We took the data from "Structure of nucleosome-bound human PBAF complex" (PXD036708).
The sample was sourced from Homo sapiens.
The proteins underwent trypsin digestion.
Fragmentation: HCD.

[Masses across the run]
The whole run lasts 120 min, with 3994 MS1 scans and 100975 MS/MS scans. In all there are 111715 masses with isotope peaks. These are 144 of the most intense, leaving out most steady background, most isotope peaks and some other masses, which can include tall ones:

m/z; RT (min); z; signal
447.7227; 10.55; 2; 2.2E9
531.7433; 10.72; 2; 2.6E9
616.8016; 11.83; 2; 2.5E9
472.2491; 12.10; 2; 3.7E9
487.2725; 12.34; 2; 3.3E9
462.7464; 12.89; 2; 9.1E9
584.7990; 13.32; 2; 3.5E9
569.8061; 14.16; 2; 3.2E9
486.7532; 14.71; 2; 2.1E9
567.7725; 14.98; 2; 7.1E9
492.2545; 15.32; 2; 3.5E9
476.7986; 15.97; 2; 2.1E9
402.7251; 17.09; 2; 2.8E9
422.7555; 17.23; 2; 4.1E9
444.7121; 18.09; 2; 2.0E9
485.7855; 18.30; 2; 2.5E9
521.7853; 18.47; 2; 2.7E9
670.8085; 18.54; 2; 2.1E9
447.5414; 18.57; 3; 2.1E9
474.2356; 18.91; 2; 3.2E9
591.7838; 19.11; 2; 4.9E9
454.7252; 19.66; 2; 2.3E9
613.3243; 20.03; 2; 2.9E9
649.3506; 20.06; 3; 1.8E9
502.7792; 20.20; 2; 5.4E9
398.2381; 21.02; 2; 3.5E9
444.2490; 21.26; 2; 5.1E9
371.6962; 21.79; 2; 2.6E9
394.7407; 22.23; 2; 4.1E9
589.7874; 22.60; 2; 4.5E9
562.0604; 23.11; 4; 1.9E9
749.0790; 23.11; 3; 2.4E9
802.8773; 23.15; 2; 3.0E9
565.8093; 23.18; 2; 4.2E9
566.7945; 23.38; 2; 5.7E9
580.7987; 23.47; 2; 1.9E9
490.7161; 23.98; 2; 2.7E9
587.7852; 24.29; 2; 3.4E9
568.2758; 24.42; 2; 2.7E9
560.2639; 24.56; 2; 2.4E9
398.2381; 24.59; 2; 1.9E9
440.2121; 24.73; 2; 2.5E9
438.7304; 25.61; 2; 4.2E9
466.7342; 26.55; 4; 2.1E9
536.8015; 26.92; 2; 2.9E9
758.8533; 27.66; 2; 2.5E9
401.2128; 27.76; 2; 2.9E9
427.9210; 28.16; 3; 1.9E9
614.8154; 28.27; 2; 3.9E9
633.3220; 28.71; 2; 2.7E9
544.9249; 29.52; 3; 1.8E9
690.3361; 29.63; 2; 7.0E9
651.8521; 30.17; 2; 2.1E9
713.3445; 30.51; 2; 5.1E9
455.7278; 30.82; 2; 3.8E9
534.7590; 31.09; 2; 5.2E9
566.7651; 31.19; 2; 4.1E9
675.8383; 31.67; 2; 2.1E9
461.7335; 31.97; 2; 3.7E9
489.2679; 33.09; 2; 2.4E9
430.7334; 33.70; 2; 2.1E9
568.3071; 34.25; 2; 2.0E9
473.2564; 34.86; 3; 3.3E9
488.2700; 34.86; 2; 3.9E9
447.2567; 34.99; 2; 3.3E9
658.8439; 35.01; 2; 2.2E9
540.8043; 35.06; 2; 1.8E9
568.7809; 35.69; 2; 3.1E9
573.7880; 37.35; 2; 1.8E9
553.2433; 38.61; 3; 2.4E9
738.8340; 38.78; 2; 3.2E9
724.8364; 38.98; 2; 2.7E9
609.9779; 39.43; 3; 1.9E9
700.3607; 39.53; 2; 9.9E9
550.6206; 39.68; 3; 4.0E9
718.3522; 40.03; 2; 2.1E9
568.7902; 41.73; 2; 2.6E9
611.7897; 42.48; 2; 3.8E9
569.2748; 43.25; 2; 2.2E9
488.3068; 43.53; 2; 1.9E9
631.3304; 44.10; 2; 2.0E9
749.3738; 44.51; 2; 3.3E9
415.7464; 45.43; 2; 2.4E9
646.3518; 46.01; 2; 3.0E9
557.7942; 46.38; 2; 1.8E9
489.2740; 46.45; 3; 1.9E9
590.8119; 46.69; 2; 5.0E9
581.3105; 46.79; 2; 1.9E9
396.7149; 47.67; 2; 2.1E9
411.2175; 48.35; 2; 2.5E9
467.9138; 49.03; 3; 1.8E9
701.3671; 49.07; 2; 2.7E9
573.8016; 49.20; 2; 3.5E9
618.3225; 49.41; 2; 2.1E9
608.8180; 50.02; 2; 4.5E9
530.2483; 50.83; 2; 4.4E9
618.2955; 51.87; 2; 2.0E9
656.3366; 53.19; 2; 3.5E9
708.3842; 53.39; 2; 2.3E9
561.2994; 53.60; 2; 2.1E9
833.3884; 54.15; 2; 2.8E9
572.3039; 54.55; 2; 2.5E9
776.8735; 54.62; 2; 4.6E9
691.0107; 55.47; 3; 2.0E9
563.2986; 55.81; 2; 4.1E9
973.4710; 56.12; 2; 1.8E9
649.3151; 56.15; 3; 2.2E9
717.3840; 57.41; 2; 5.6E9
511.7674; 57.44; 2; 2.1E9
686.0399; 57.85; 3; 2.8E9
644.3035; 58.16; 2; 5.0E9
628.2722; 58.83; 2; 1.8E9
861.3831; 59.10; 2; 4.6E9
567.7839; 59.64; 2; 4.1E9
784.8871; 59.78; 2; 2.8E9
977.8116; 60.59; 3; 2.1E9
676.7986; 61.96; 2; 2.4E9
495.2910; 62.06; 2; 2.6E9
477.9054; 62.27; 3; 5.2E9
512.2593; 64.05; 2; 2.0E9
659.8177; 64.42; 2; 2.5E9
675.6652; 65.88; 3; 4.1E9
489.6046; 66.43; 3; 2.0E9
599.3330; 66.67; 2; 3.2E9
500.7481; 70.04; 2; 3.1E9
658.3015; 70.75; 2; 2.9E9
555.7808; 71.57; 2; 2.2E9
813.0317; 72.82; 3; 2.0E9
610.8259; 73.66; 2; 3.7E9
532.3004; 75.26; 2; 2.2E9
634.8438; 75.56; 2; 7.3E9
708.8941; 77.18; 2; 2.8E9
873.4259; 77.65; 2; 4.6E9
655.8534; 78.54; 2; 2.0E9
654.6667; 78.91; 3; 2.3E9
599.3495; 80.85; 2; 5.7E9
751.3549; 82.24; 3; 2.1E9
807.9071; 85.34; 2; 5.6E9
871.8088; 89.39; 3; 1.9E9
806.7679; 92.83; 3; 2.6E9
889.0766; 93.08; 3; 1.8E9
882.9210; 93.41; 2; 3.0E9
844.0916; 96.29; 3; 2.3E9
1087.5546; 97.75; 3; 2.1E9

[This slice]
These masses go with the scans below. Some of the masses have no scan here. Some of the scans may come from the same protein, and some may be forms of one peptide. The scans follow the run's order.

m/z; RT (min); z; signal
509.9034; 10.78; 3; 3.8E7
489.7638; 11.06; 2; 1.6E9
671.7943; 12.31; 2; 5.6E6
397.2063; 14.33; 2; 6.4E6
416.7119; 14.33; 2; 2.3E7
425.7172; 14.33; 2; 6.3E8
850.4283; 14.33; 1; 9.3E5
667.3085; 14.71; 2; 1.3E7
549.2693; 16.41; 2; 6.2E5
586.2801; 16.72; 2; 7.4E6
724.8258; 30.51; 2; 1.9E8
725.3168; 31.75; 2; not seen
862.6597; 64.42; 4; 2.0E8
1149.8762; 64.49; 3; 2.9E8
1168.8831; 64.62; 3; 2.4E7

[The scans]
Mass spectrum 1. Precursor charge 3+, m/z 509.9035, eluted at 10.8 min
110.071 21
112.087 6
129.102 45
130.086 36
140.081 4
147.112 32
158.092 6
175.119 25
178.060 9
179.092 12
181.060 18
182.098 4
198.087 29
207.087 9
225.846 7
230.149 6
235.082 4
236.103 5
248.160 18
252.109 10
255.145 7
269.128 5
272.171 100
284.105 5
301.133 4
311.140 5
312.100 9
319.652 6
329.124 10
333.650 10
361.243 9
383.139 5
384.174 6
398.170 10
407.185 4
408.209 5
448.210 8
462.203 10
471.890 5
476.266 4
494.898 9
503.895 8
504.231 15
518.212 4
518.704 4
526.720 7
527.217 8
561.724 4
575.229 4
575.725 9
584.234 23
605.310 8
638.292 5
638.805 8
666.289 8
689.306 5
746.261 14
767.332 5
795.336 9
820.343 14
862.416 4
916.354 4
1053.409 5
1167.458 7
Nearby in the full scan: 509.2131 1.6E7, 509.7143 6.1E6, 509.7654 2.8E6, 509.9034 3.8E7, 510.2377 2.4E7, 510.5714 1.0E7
Fragment annotation: 147.112 (y1), 248.160 (y2), 361.243 (y3), 476.266 (y4), 605.310 (y5), 862.416 (y7), 638.805 (y10^2), 471.890 (y11^3), 252.109 (b2), 408.209 (b3), 269.128 (b4^2), 666.289 (b5), 333.650 (b5^2), 795.336 (b6), 398.170 (b6^2), 462.203 (b7^2), 526.720 (b8^2), 1167.458 (b9), 584.234 (b9^2), 129.102 (y1-H2O), 130.086 (y1-NH3), 230.149 (y2-H2O), 518.212 (b8-NH3^2), 575.229 (b9-H2O^2), 575.725 (b9-NH3^2), 503.895 (precursor-H2O^3), 504.231 (precursor-NH3^3), 110.071 (imm. H), 112.087 (imm. R-NH3), 527.217 (b8^2 iso1)
Proposed sequence: (+57.02)-GHREEEQEDLTK (prob. 0.45); alternatively GH(+57.02)REEEQEDLTK (prob. 0.25)
Source protein: SWI/SNF complex subunit SMARCC2 (SMARCC2, Q8TAQ2), if the peptide is right

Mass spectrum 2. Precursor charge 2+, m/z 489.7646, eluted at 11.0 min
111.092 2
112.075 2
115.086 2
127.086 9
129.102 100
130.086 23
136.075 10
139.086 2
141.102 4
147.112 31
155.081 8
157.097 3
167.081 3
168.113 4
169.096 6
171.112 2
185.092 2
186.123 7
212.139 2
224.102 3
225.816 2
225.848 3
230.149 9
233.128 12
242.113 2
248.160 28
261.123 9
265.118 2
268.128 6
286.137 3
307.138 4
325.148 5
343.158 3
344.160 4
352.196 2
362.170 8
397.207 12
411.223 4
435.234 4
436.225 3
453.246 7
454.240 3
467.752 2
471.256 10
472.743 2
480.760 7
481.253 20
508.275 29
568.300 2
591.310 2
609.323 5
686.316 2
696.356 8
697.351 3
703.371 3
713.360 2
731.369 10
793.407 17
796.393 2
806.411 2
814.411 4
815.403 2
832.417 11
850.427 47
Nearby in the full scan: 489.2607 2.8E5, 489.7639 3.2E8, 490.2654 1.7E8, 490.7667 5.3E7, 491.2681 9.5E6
Fragment annotation: 147.112 (y1), 248.160 (y2), 411.223 (y3), 508.275 (y4), 609.323 (y5), 696.356 (y6), 793.407 (y7), 397.207 (y7^2), 850.427 (y8), 186.123 (b2), 471.256 (b5), 731.369 (b7), 832.417 (b8), 129.102 (y1-H2O), 130.086 (y1-NH3), 230.149 (y2-H2O), 591.310 (y5-H2O), 168.113 (b2-H2O), 169.096 (b2-NH3), 352.196 (b4-H2O), 453.246 (b5-H2O), 713.360 (b7-H2O), 814.411 (b8-H2O), 703.371 (a7), 480.760 (precursor-H2O^2), 481.253 (precursor-NH3^2), 127.086 (internal GP-CO), 155.081 (internal GP), 157.097 (internal PS-CO), 167.081 (internal PS-H2O), 185.092 (internal PS), 224.102 (internal GPS-H2O), 233.128 (internal PY-CO), 242.113 (internal GPS), 261.123 (internal PY), 265.118 (internal YT), 268.128 (internal PST-H2O), 286.137 (internal PST), 343.158 (internal GPST), 344.160 (internal TPY-H2O), 362.170 (internal TPY), 136.075 (imm. Y)
Proposed sequence: KGPSTPYTK (prob. 0.99)
Source protein: SWI/SNF complex subunit SMARCC2 (SMARCC2, Q8TAQ2)

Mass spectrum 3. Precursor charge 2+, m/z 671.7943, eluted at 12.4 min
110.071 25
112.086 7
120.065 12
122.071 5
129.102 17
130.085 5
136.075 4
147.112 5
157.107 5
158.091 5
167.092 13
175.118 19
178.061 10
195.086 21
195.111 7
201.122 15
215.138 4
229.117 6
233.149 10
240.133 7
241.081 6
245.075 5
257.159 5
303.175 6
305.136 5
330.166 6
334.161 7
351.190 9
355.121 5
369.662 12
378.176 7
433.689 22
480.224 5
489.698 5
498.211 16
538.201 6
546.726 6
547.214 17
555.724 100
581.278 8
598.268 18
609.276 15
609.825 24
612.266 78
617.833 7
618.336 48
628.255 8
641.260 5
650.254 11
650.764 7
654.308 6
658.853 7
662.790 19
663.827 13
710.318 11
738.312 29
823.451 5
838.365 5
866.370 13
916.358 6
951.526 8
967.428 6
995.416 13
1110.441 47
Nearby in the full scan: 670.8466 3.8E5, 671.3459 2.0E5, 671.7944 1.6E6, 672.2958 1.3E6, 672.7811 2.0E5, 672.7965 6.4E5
Fragment annotation: 120.065 (y1), 233.149 (y2), 195.086 (b2), 351.190 (b3), 480.224 (b4), 609.276 (b5), 305.136 (b5^2), 738.312 (b6), 369.662 (b6^2), 866.370 (b7), 433.689 (b7^2), 995.416 (b8), 498.211 (b8^2), 1110.441 (b9), 555.724 (b9^2), 612.266 (b10^2), 215.138 (y2-H2O), 330.166 (y3-H2O), 334.161 (b3-NH3), 489.698 (b8-NH3^2), 546.726 (b9-H2O^2), 547.214 (b9-NH3^2), 167.092 (a2), 581.278 (a5), 710.318 (a6), 662.790 (precursor-H2O^2), 201.122 (internal DL-CO), 229.117 (internal DL), 245.075 (internal ED), 110.071 (imm. H), 112.086 (imm. R-NH3)
Proposed sequence: GHREEEQEDLT (prob. 0.99)
Source protein: SWI/SNF complex subunit SMARCC2 (SMARCC2, Q8TAQ2)

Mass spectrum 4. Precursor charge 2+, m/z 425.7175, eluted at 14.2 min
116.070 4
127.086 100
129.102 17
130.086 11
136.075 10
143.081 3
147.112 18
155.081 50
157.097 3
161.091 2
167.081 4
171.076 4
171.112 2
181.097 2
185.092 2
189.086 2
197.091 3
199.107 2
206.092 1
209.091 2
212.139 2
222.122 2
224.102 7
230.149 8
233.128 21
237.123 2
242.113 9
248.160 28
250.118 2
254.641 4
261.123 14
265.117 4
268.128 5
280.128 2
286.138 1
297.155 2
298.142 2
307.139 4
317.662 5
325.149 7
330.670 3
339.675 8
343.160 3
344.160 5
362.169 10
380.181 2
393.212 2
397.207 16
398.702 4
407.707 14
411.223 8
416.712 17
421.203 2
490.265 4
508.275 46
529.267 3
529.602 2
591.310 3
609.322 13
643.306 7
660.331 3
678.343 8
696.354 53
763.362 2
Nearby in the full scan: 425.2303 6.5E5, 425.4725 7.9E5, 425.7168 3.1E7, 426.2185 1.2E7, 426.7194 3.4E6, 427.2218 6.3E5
Compared with scan 2, the neutral mass is about 128.09 Da lighter. Recurring here: that scan's y1, y2, y3, y4, y5, y6 and y7^2. Shifted by that mass: that scan's b5 to 343.160 (b4 here).
Fragment annotation: 147.112 (y1), 248.160 (y2), 411.223 (y3), 508.275 (y4), 254.641 (y4^2), 609.322 (y5), 696.354 (y6), 397.207 (y7^2), 155.081 (b2), 242.113 (b3), 343.160 (b4), 129.102 (y1-H2O), 130.086 (y1-NH3), 230.149 (y2-H2O), 393.212 (y3-H2O), 490.265 (y4-H2O), 591.310 (y5-H2O), 678.343 (y6-H2O), 339.675 (y6-H2O^2), 224.102 (b3-H2O), 325.149 (b4-H2O), 127.086 (a2), 416.712 (precursor-H2O^2), 157.097 (internal PS-CO), 161.091 (internal ST-CO), 167.081 (internal PS-H2O), 171.076 (internal ST-H2O), 171.112 (internal TP-CO), 181.097 (internal TP-H2O), 185.092 (internal PS), 189.086 (internal ST), 199.107 (internal TP), 233.128 (internal PY-CO), 237.123 (internal YT-CO), 261.123 (internal PY), 265.117 (internal YT), 268.128 (internal PST-H2O), 286.138 (internal PST), 344.160 (internal TPY-H2O), 362.169 (internal TPY), 136.075 (imm. Y)
Proposed sequence: GPSTPYTK (prob. 0.99)
Source protein: SWI/SNF complex subunit SMARCC2 (SMARCC2, Q8TAQ2)

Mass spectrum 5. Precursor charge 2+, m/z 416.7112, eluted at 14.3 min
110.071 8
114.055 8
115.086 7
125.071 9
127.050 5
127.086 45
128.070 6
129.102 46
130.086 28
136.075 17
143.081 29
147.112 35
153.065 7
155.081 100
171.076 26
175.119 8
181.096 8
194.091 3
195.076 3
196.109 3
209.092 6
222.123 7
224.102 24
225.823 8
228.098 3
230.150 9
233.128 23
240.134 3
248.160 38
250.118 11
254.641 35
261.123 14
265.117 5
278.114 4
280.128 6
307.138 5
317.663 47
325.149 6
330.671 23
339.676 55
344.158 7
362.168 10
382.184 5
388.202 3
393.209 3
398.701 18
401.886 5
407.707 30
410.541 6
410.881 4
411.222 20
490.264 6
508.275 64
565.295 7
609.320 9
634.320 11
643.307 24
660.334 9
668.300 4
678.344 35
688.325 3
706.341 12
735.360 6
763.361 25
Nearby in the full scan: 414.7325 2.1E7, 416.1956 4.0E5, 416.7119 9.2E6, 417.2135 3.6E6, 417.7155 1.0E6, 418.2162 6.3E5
Relative to scan 4, the neutral mass is about 18.01 Da lighter. Recurring here: scan 4's b2, y1, y2, y3, y4, y4^2 and y5. Moved by the same mass, divided by the ion's charge: that scan's b3 to 224.102, b4 to 325.149, y6 to 678.344, y7^2 to 388.202.
Fragment annotation: 147.112 (y1), 248.160 (y2), 411.222 (y3), 508.275 (y4), 254.641 (y4^2), 609.320 (y5), 678.344 (y6), 339.676 (y6^2), 388.202 (y7^2), 155.081 (b2), 224.102 (b3), 325.149 (b4), 129.102 (y1-H2O), 130.086 (y1-NH3), 230.150 (y2-H2O), 393.209 (y3-H2O), 490.264 (y4-H2O), 660.334 (y6-H2O), 330.671 (y6-H2O^2), 307.138 (b4-H2O), 668.300 (b7-H2O), 127.086 (a2), 196.109 (a3), 407.707 (precursor-H2O^2), 143.081 (internal S(-18.01)T-CO), 153.065 (internal S(-18.01)T-H2O), 171.076 (internal S(-18.01)T), 233.128 (internal PY-CO), 261.123 (internal PY), 265.117 (internal YT), 344.158 (internal TPY-H2O), 362.168 (internal TPY), 136.075 (imm. Y)
Proposed sequence: GPS(-18.01)TPYTK (prob. 0.80); alternatively GPST(-18.01)PYTK (prob. 0.05)
Source protein: SWI/SNF complex subunit SMARCC2 (SMARCC2, Q8TAQ2)

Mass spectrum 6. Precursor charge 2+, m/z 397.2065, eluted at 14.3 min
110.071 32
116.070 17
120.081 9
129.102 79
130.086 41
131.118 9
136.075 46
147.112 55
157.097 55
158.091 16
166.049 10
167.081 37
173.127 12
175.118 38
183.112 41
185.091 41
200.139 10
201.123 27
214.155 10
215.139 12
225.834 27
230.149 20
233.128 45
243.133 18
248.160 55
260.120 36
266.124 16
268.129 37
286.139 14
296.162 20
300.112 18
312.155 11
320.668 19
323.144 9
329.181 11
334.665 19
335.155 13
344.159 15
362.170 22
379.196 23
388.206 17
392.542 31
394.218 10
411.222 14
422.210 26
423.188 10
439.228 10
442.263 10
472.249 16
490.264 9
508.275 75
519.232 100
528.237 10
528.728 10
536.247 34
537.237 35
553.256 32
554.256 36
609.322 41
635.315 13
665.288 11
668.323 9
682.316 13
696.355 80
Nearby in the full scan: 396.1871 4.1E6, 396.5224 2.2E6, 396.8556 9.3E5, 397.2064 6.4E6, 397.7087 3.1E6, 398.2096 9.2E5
Against scan 4, the neutral mass is about 57.02 Da lighter. The two peak together, so the shorter may have broken off the longer in the ion source. The peaks in common include that scan's y1, y2, y3, y4, y5 and y6. Moved by the same mass: scan 4's b3 to 185.091 (b2 here), b4 to 286.139 (b3 here).
Fragment annotation: 147.112 (y1), 248.160 (y2), 411.222 (y3), 508.275 (y4), 609.322 (y5), 696.355 (y6), 185.091 (b2), 286.139 (b3), 129.102 (y1-H2O), 130.086 (y1-NH3), 230.149 (y2-H2O), 490.264 (y4-H2O), 296.162 (y5-H2O^2), 167.081 (b2-H2O), 268.129 (b3-H2O), 157.097 (a2), 388.206 (precursor-H2O^2), 344.159 (internal TPY-H2O), 362.170 (internal TPY), 136.075 (imm. Y)
Proposed sequence: PSTPYTK (prob. 0.99)
Source protein: SWI/SNF complex subunit SMARCC2 (SMARCC2, Q8TAQ2)

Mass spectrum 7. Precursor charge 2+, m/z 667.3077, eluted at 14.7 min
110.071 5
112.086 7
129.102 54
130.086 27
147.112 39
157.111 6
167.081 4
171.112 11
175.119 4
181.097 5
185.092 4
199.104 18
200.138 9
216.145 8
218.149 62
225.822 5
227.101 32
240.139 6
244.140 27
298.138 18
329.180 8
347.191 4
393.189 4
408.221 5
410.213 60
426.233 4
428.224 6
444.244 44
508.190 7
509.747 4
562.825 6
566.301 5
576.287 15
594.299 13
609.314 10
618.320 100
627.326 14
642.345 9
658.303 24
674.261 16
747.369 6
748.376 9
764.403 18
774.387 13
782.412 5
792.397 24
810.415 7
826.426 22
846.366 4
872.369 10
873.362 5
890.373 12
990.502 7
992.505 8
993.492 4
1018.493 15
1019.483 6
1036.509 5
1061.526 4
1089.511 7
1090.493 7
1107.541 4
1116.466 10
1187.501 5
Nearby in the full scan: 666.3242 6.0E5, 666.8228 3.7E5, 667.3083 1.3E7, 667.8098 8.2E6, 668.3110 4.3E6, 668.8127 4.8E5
Fragment annotation: 147.112 (y1), 218.149 (y2), 347.191 (y3), 444.244 (y4), 642.345 (y6), 826.426 (y8), 244.140 (b2), 508.190 (b4), 890.373 (b8), 1116.466 (b10), 1187.501 (b11), 129.102 (y1-H2O), 130.086 (y1-NH3), 200.138 (y2-H2O), 329.180 (y3-H2O), 426.233 (y4-H2O), 992.505 (y10-H3PO4), 410.213 (b4-H3PO4), 594.299 (b6-H3PO4), 674.261 (b6-H2O), 792.397 (b8-H3PO4), 872.369 (b8-H2O), 1018.493 (b10-H3PO4), 509.747 (b10-H3PO4^2), 216.145 (a2), 618.320 (precursor-H3PO4^2), 658.303 (precursor-H2O^2), 167.081 (internal SP-H2O), 185.092 (internal SP), 227.101 (internal PE), 298.138 (internal PEA), 112.086 (imm. R-NH3)
Proposed sequence: RSPS(+79.97)PSPTPEAK (prob. 0.95)
Source protein: SWI/SNF complex subunit SMARCC2 (SMARCC2, Q8TAQ2)

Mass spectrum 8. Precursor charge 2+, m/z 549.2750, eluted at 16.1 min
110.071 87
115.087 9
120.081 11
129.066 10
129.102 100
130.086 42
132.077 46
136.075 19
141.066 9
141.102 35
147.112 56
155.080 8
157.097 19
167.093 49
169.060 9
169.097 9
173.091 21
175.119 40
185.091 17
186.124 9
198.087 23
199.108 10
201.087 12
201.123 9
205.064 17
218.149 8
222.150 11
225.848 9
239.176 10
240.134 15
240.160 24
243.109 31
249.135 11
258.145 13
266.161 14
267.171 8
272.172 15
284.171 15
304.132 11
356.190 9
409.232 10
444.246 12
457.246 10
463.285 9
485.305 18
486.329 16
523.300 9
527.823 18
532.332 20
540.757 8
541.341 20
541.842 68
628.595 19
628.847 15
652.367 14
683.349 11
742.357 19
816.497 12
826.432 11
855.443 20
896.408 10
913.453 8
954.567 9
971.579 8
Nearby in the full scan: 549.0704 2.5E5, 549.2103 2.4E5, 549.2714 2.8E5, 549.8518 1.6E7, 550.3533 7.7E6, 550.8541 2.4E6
Against scan 7, this peptide measures about 236.07 Da lighter. The peaks in common include scan 7's y1, y2, y4 and y8.
Fragment annotation: 147.112 (y1), 218.149 (y2), 444.246 (y4), 826.432 (y8), 913.453 (y9), 185.091 (b2), 129.102 (y1-H2O), 130.086 (y1-NH3), 201.123 (y2-NH3), 356.190 (y7-H2O^2), 157.097 (a2), 540.757 (precursor-NH3^2)
Proposed sequence: SPSPSPTPEAK (prob. 0.99)
Source protein: SWI/SNF complex subunit SMARCC2 (SMARCC2, Q8TAQ2)

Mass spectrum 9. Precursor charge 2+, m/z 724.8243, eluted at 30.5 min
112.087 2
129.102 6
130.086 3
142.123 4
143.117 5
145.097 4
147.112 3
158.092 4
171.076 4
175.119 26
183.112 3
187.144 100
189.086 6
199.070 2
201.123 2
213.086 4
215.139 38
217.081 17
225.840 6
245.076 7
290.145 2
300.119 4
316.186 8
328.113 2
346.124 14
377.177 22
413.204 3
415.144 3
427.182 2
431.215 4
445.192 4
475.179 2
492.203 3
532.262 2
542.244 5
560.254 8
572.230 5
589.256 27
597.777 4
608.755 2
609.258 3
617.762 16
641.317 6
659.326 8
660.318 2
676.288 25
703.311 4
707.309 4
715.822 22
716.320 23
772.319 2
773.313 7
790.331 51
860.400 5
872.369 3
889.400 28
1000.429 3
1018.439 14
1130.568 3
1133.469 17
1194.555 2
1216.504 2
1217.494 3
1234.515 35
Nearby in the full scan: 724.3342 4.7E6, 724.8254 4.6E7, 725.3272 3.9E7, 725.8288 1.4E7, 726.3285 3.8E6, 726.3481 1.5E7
Fragment annotation: 175.119 (y1), 290.145 (y2), 377.177 (y3), 492.203 (y4), 589.256 (y5), 676.288 (y6), 790.331 (y7), 889.400 (y8), 1018.439 (y9), 1133.469 (y10), 1234.515 (y11), 617.762 (y11^2), 215.139 (b2), 316.186 (b3), 431.215 (b4), 560.254 (b5), 659.326 (b6), 860.400 (b8), 158.092 (y1-NH3), 475.179 (y4-NH3), 572.230 (y5-NH3), 772.319 (y7-H2O), 872.369 (y8-NH3), 1000.429 (y9-H2O), 1216.504 (y11-H2O), 1217.494 (y11-NH3), 608.755 (y11-H2O^2), 413.204 (b4-H2O), 542.244 (b5-H2O), 641.317 (b6-H2O), 187.144 (a2), 532.262 (a5), 715.822 (precursor-H2O^2), 716.320 (precursor-NH3^2), 189.086 (internal TD-CO), 199.070 (internal TD-H2O), 213.086 (internal PD), 217.081 (internal TD), 245.076 (internal DE), 300.119 (internal SPD), 328.113 (internal TDE-H2O), 346.124 (internal TDE), 415.144 (internal PDSD), 445.192 (internal TDEV), 112.087 (imm. R-NH3), 609.258 (y11-H2O^2 iso1)
Proposed sequence: TLTDEVNSPDSDR (prob. 0.99)
Source protein: SWI/SNF complex subunit SMARCC2 (SMARCC2, Q8TAQ2)

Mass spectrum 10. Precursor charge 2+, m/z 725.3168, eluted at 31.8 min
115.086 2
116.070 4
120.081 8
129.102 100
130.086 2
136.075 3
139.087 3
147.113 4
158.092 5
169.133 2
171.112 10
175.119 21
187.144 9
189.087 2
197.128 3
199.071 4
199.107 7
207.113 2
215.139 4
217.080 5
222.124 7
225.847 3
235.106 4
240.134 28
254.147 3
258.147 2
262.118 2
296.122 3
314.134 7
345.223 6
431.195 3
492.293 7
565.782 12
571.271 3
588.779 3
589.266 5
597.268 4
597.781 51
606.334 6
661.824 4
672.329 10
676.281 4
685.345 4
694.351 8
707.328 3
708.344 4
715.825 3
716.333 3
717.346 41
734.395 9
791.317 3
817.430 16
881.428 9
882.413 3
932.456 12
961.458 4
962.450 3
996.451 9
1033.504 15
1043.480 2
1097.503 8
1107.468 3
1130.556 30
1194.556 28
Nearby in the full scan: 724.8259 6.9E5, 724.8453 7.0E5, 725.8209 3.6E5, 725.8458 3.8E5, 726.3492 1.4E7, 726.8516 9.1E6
Against scan 9, this peptide measures about 0.98 Da heavier. Shared peaks include scan 9's b2, y1 and y6. Shifted by that mass: scan 9's y7 to 791.317.
Fragment annotation: 175.119 (y1), 676.281 (y6), 791.317 (y7), 215.139 (b2), 158.092 (y1-NH3), 197.128 (b2-H2O), 187.144 (a2)
Proposed sequence: TLTDEVN(+0.98)SPDSDR (prob. 0.60)
Source protein: SWI/SNF complex subunit SMARCC2 (SMARCC2, Q8TAQ2), if the peptide is right

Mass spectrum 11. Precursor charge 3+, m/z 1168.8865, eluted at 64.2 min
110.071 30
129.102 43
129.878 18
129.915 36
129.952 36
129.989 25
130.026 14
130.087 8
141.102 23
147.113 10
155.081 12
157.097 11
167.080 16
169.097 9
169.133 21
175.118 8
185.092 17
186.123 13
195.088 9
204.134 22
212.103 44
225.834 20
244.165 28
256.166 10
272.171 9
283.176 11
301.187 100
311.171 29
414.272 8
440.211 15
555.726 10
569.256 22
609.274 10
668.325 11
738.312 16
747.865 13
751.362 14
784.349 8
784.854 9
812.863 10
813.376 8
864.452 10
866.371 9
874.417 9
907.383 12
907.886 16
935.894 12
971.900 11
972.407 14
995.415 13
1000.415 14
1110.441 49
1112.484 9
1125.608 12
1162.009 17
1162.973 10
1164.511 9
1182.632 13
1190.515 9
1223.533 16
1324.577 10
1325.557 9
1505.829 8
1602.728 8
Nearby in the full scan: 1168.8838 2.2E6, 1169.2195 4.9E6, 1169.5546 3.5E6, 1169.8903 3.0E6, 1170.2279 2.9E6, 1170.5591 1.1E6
Fragment annotation: nothing assigned
Proposed sequence: no peptide assigned

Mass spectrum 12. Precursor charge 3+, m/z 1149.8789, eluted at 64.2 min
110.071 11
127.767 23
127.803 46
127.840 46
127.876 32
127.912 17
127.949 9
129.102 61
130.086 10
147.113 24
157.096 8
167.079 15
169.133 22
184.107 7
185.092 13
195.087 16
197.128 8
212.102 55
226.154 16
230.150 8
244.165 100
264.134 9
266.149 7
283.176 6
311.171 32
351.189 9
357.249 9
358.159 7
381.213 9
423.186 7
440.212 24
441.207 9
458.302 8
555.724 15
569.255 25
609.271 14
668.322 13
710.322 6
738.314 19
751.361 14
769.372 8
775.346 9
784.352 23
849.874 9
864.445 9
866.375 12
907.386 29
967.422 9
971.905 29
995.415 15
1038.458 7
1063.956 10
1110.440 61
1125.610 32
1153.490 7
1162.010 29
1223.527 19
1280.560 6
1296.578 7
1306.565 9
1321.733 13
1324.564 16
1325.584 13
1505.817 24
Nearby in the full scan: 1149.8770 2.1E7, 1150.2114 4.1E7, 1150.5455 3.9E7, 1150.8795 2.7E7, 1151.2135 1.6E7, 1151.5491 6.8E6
Against scan 3, this peptide measures about 2105.04 Da heavier. Shared peaks include that scan's b2, b3, b5, b6, b7, b8, b9 and b9^2.
Fragment annotation: 147.113 (y1), 244.165 (y2), 357.249 (y3), 1125.610 (y10), 1321.733 (y12), 1505.817 (y14), 195.087 (b2), 351.189 (b3), 609.271 (b5), 738.314 (b6), 866.375 (b7), 995.415 (b8), 1110.440 (b9), 555.724 (b9^2), 1223.527 (b10), 1324.564 (b11), 784.352 (b13^2), 849.874 (b14^2), 907.386 (b15^2), 971.905 (b16^2), 1063.956 (b18^2), 1162.010 (b20^2), 129.102 (y1-H2O), 130.086 (y1-NH3), 226.154 (y2-H2O), 1306.565 (b11-H2O), 775.346 (b13-H2O^2), 1153.490 (b20-NH3^2), 710.322 (a6), 967.422 (a8), 1296.578 (a11), 157.096 (internal PS-CO), 167.079 (internal PS-H2O), 169.133 (internal PV-CO), 184.107 (internal PN-CO), 185.092 (internal PS), 197.128 (internal PV), 212.102 (internal PN), 230.150 (internal TK), 311.171 (internal VPN), 358.159 (internal EDL), 381.213 (internal PSPV), 440.212 (internal PNVE), 569.255 (internal PNVEE), 668.322 (internal PNVEEV), 110.071 (imm. H)
Proposed sequence: GHREEEQEDLTKDMDEPSPVPNVEEVTLPK (prob. 0.99)
Source protein: SWI/SNF complex subunit SMARCC2 (SMARCC2, Q8TAQ2)

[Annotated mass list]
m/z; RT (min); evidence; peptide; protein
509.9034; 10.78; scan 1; (+57.02)-GHREEEQEDLTK (only a guess); SMARCC2, if the peptide is right
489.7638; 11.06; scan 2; KGPSTPYTK; SMARCC2
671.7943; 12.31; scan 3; GHREEEQEDLT; SMARCC2
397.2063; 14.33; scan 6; PSTPYTK; SMARCC2
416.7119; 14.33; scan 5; GPS(-18.01)TPYTK (site uncertain); SMARCC2
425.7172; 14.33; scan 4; GPSTPYTK; SMARCC2
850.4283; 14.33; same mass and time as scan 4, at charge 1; GPSTPYTK; SMARCC2
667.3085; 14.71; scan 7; RSPS(+79.97)PSPTPEAK; SMARCC2
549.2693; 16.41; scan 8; SPSPSPTPEAK; SMARCC2
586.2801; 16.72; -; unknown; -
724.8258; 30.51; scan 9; TLTDEVNSPDSDR; SMARCC2
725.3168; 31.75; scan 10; TLTDEVN(+0.98)SPDSDR (uncertain); SMARCC2, if the peptide is right
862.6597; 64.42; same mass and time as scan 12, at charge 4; GHREEEQEDLTKDMDEPSPVPNVEEVTLPK; SMARCC2
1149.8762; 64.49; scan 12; GHREEEQEDLTKDMDEPSPVPNVEEVTLPK; SMARCC2
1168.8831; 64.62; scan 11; unknown; -

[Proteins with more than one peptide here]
- Scans 2, 3, 4, 5, 6, 7, 8, 9 and 12: 8 peptides of SWI/SNF complex subunit SMARCC2 (SMARCC2, Q8TAQ2). These scans cover residues 276-288, 301-312, 318-326 and 330-359 of its 1214 residues. Scans 1 and 10 may belong here too.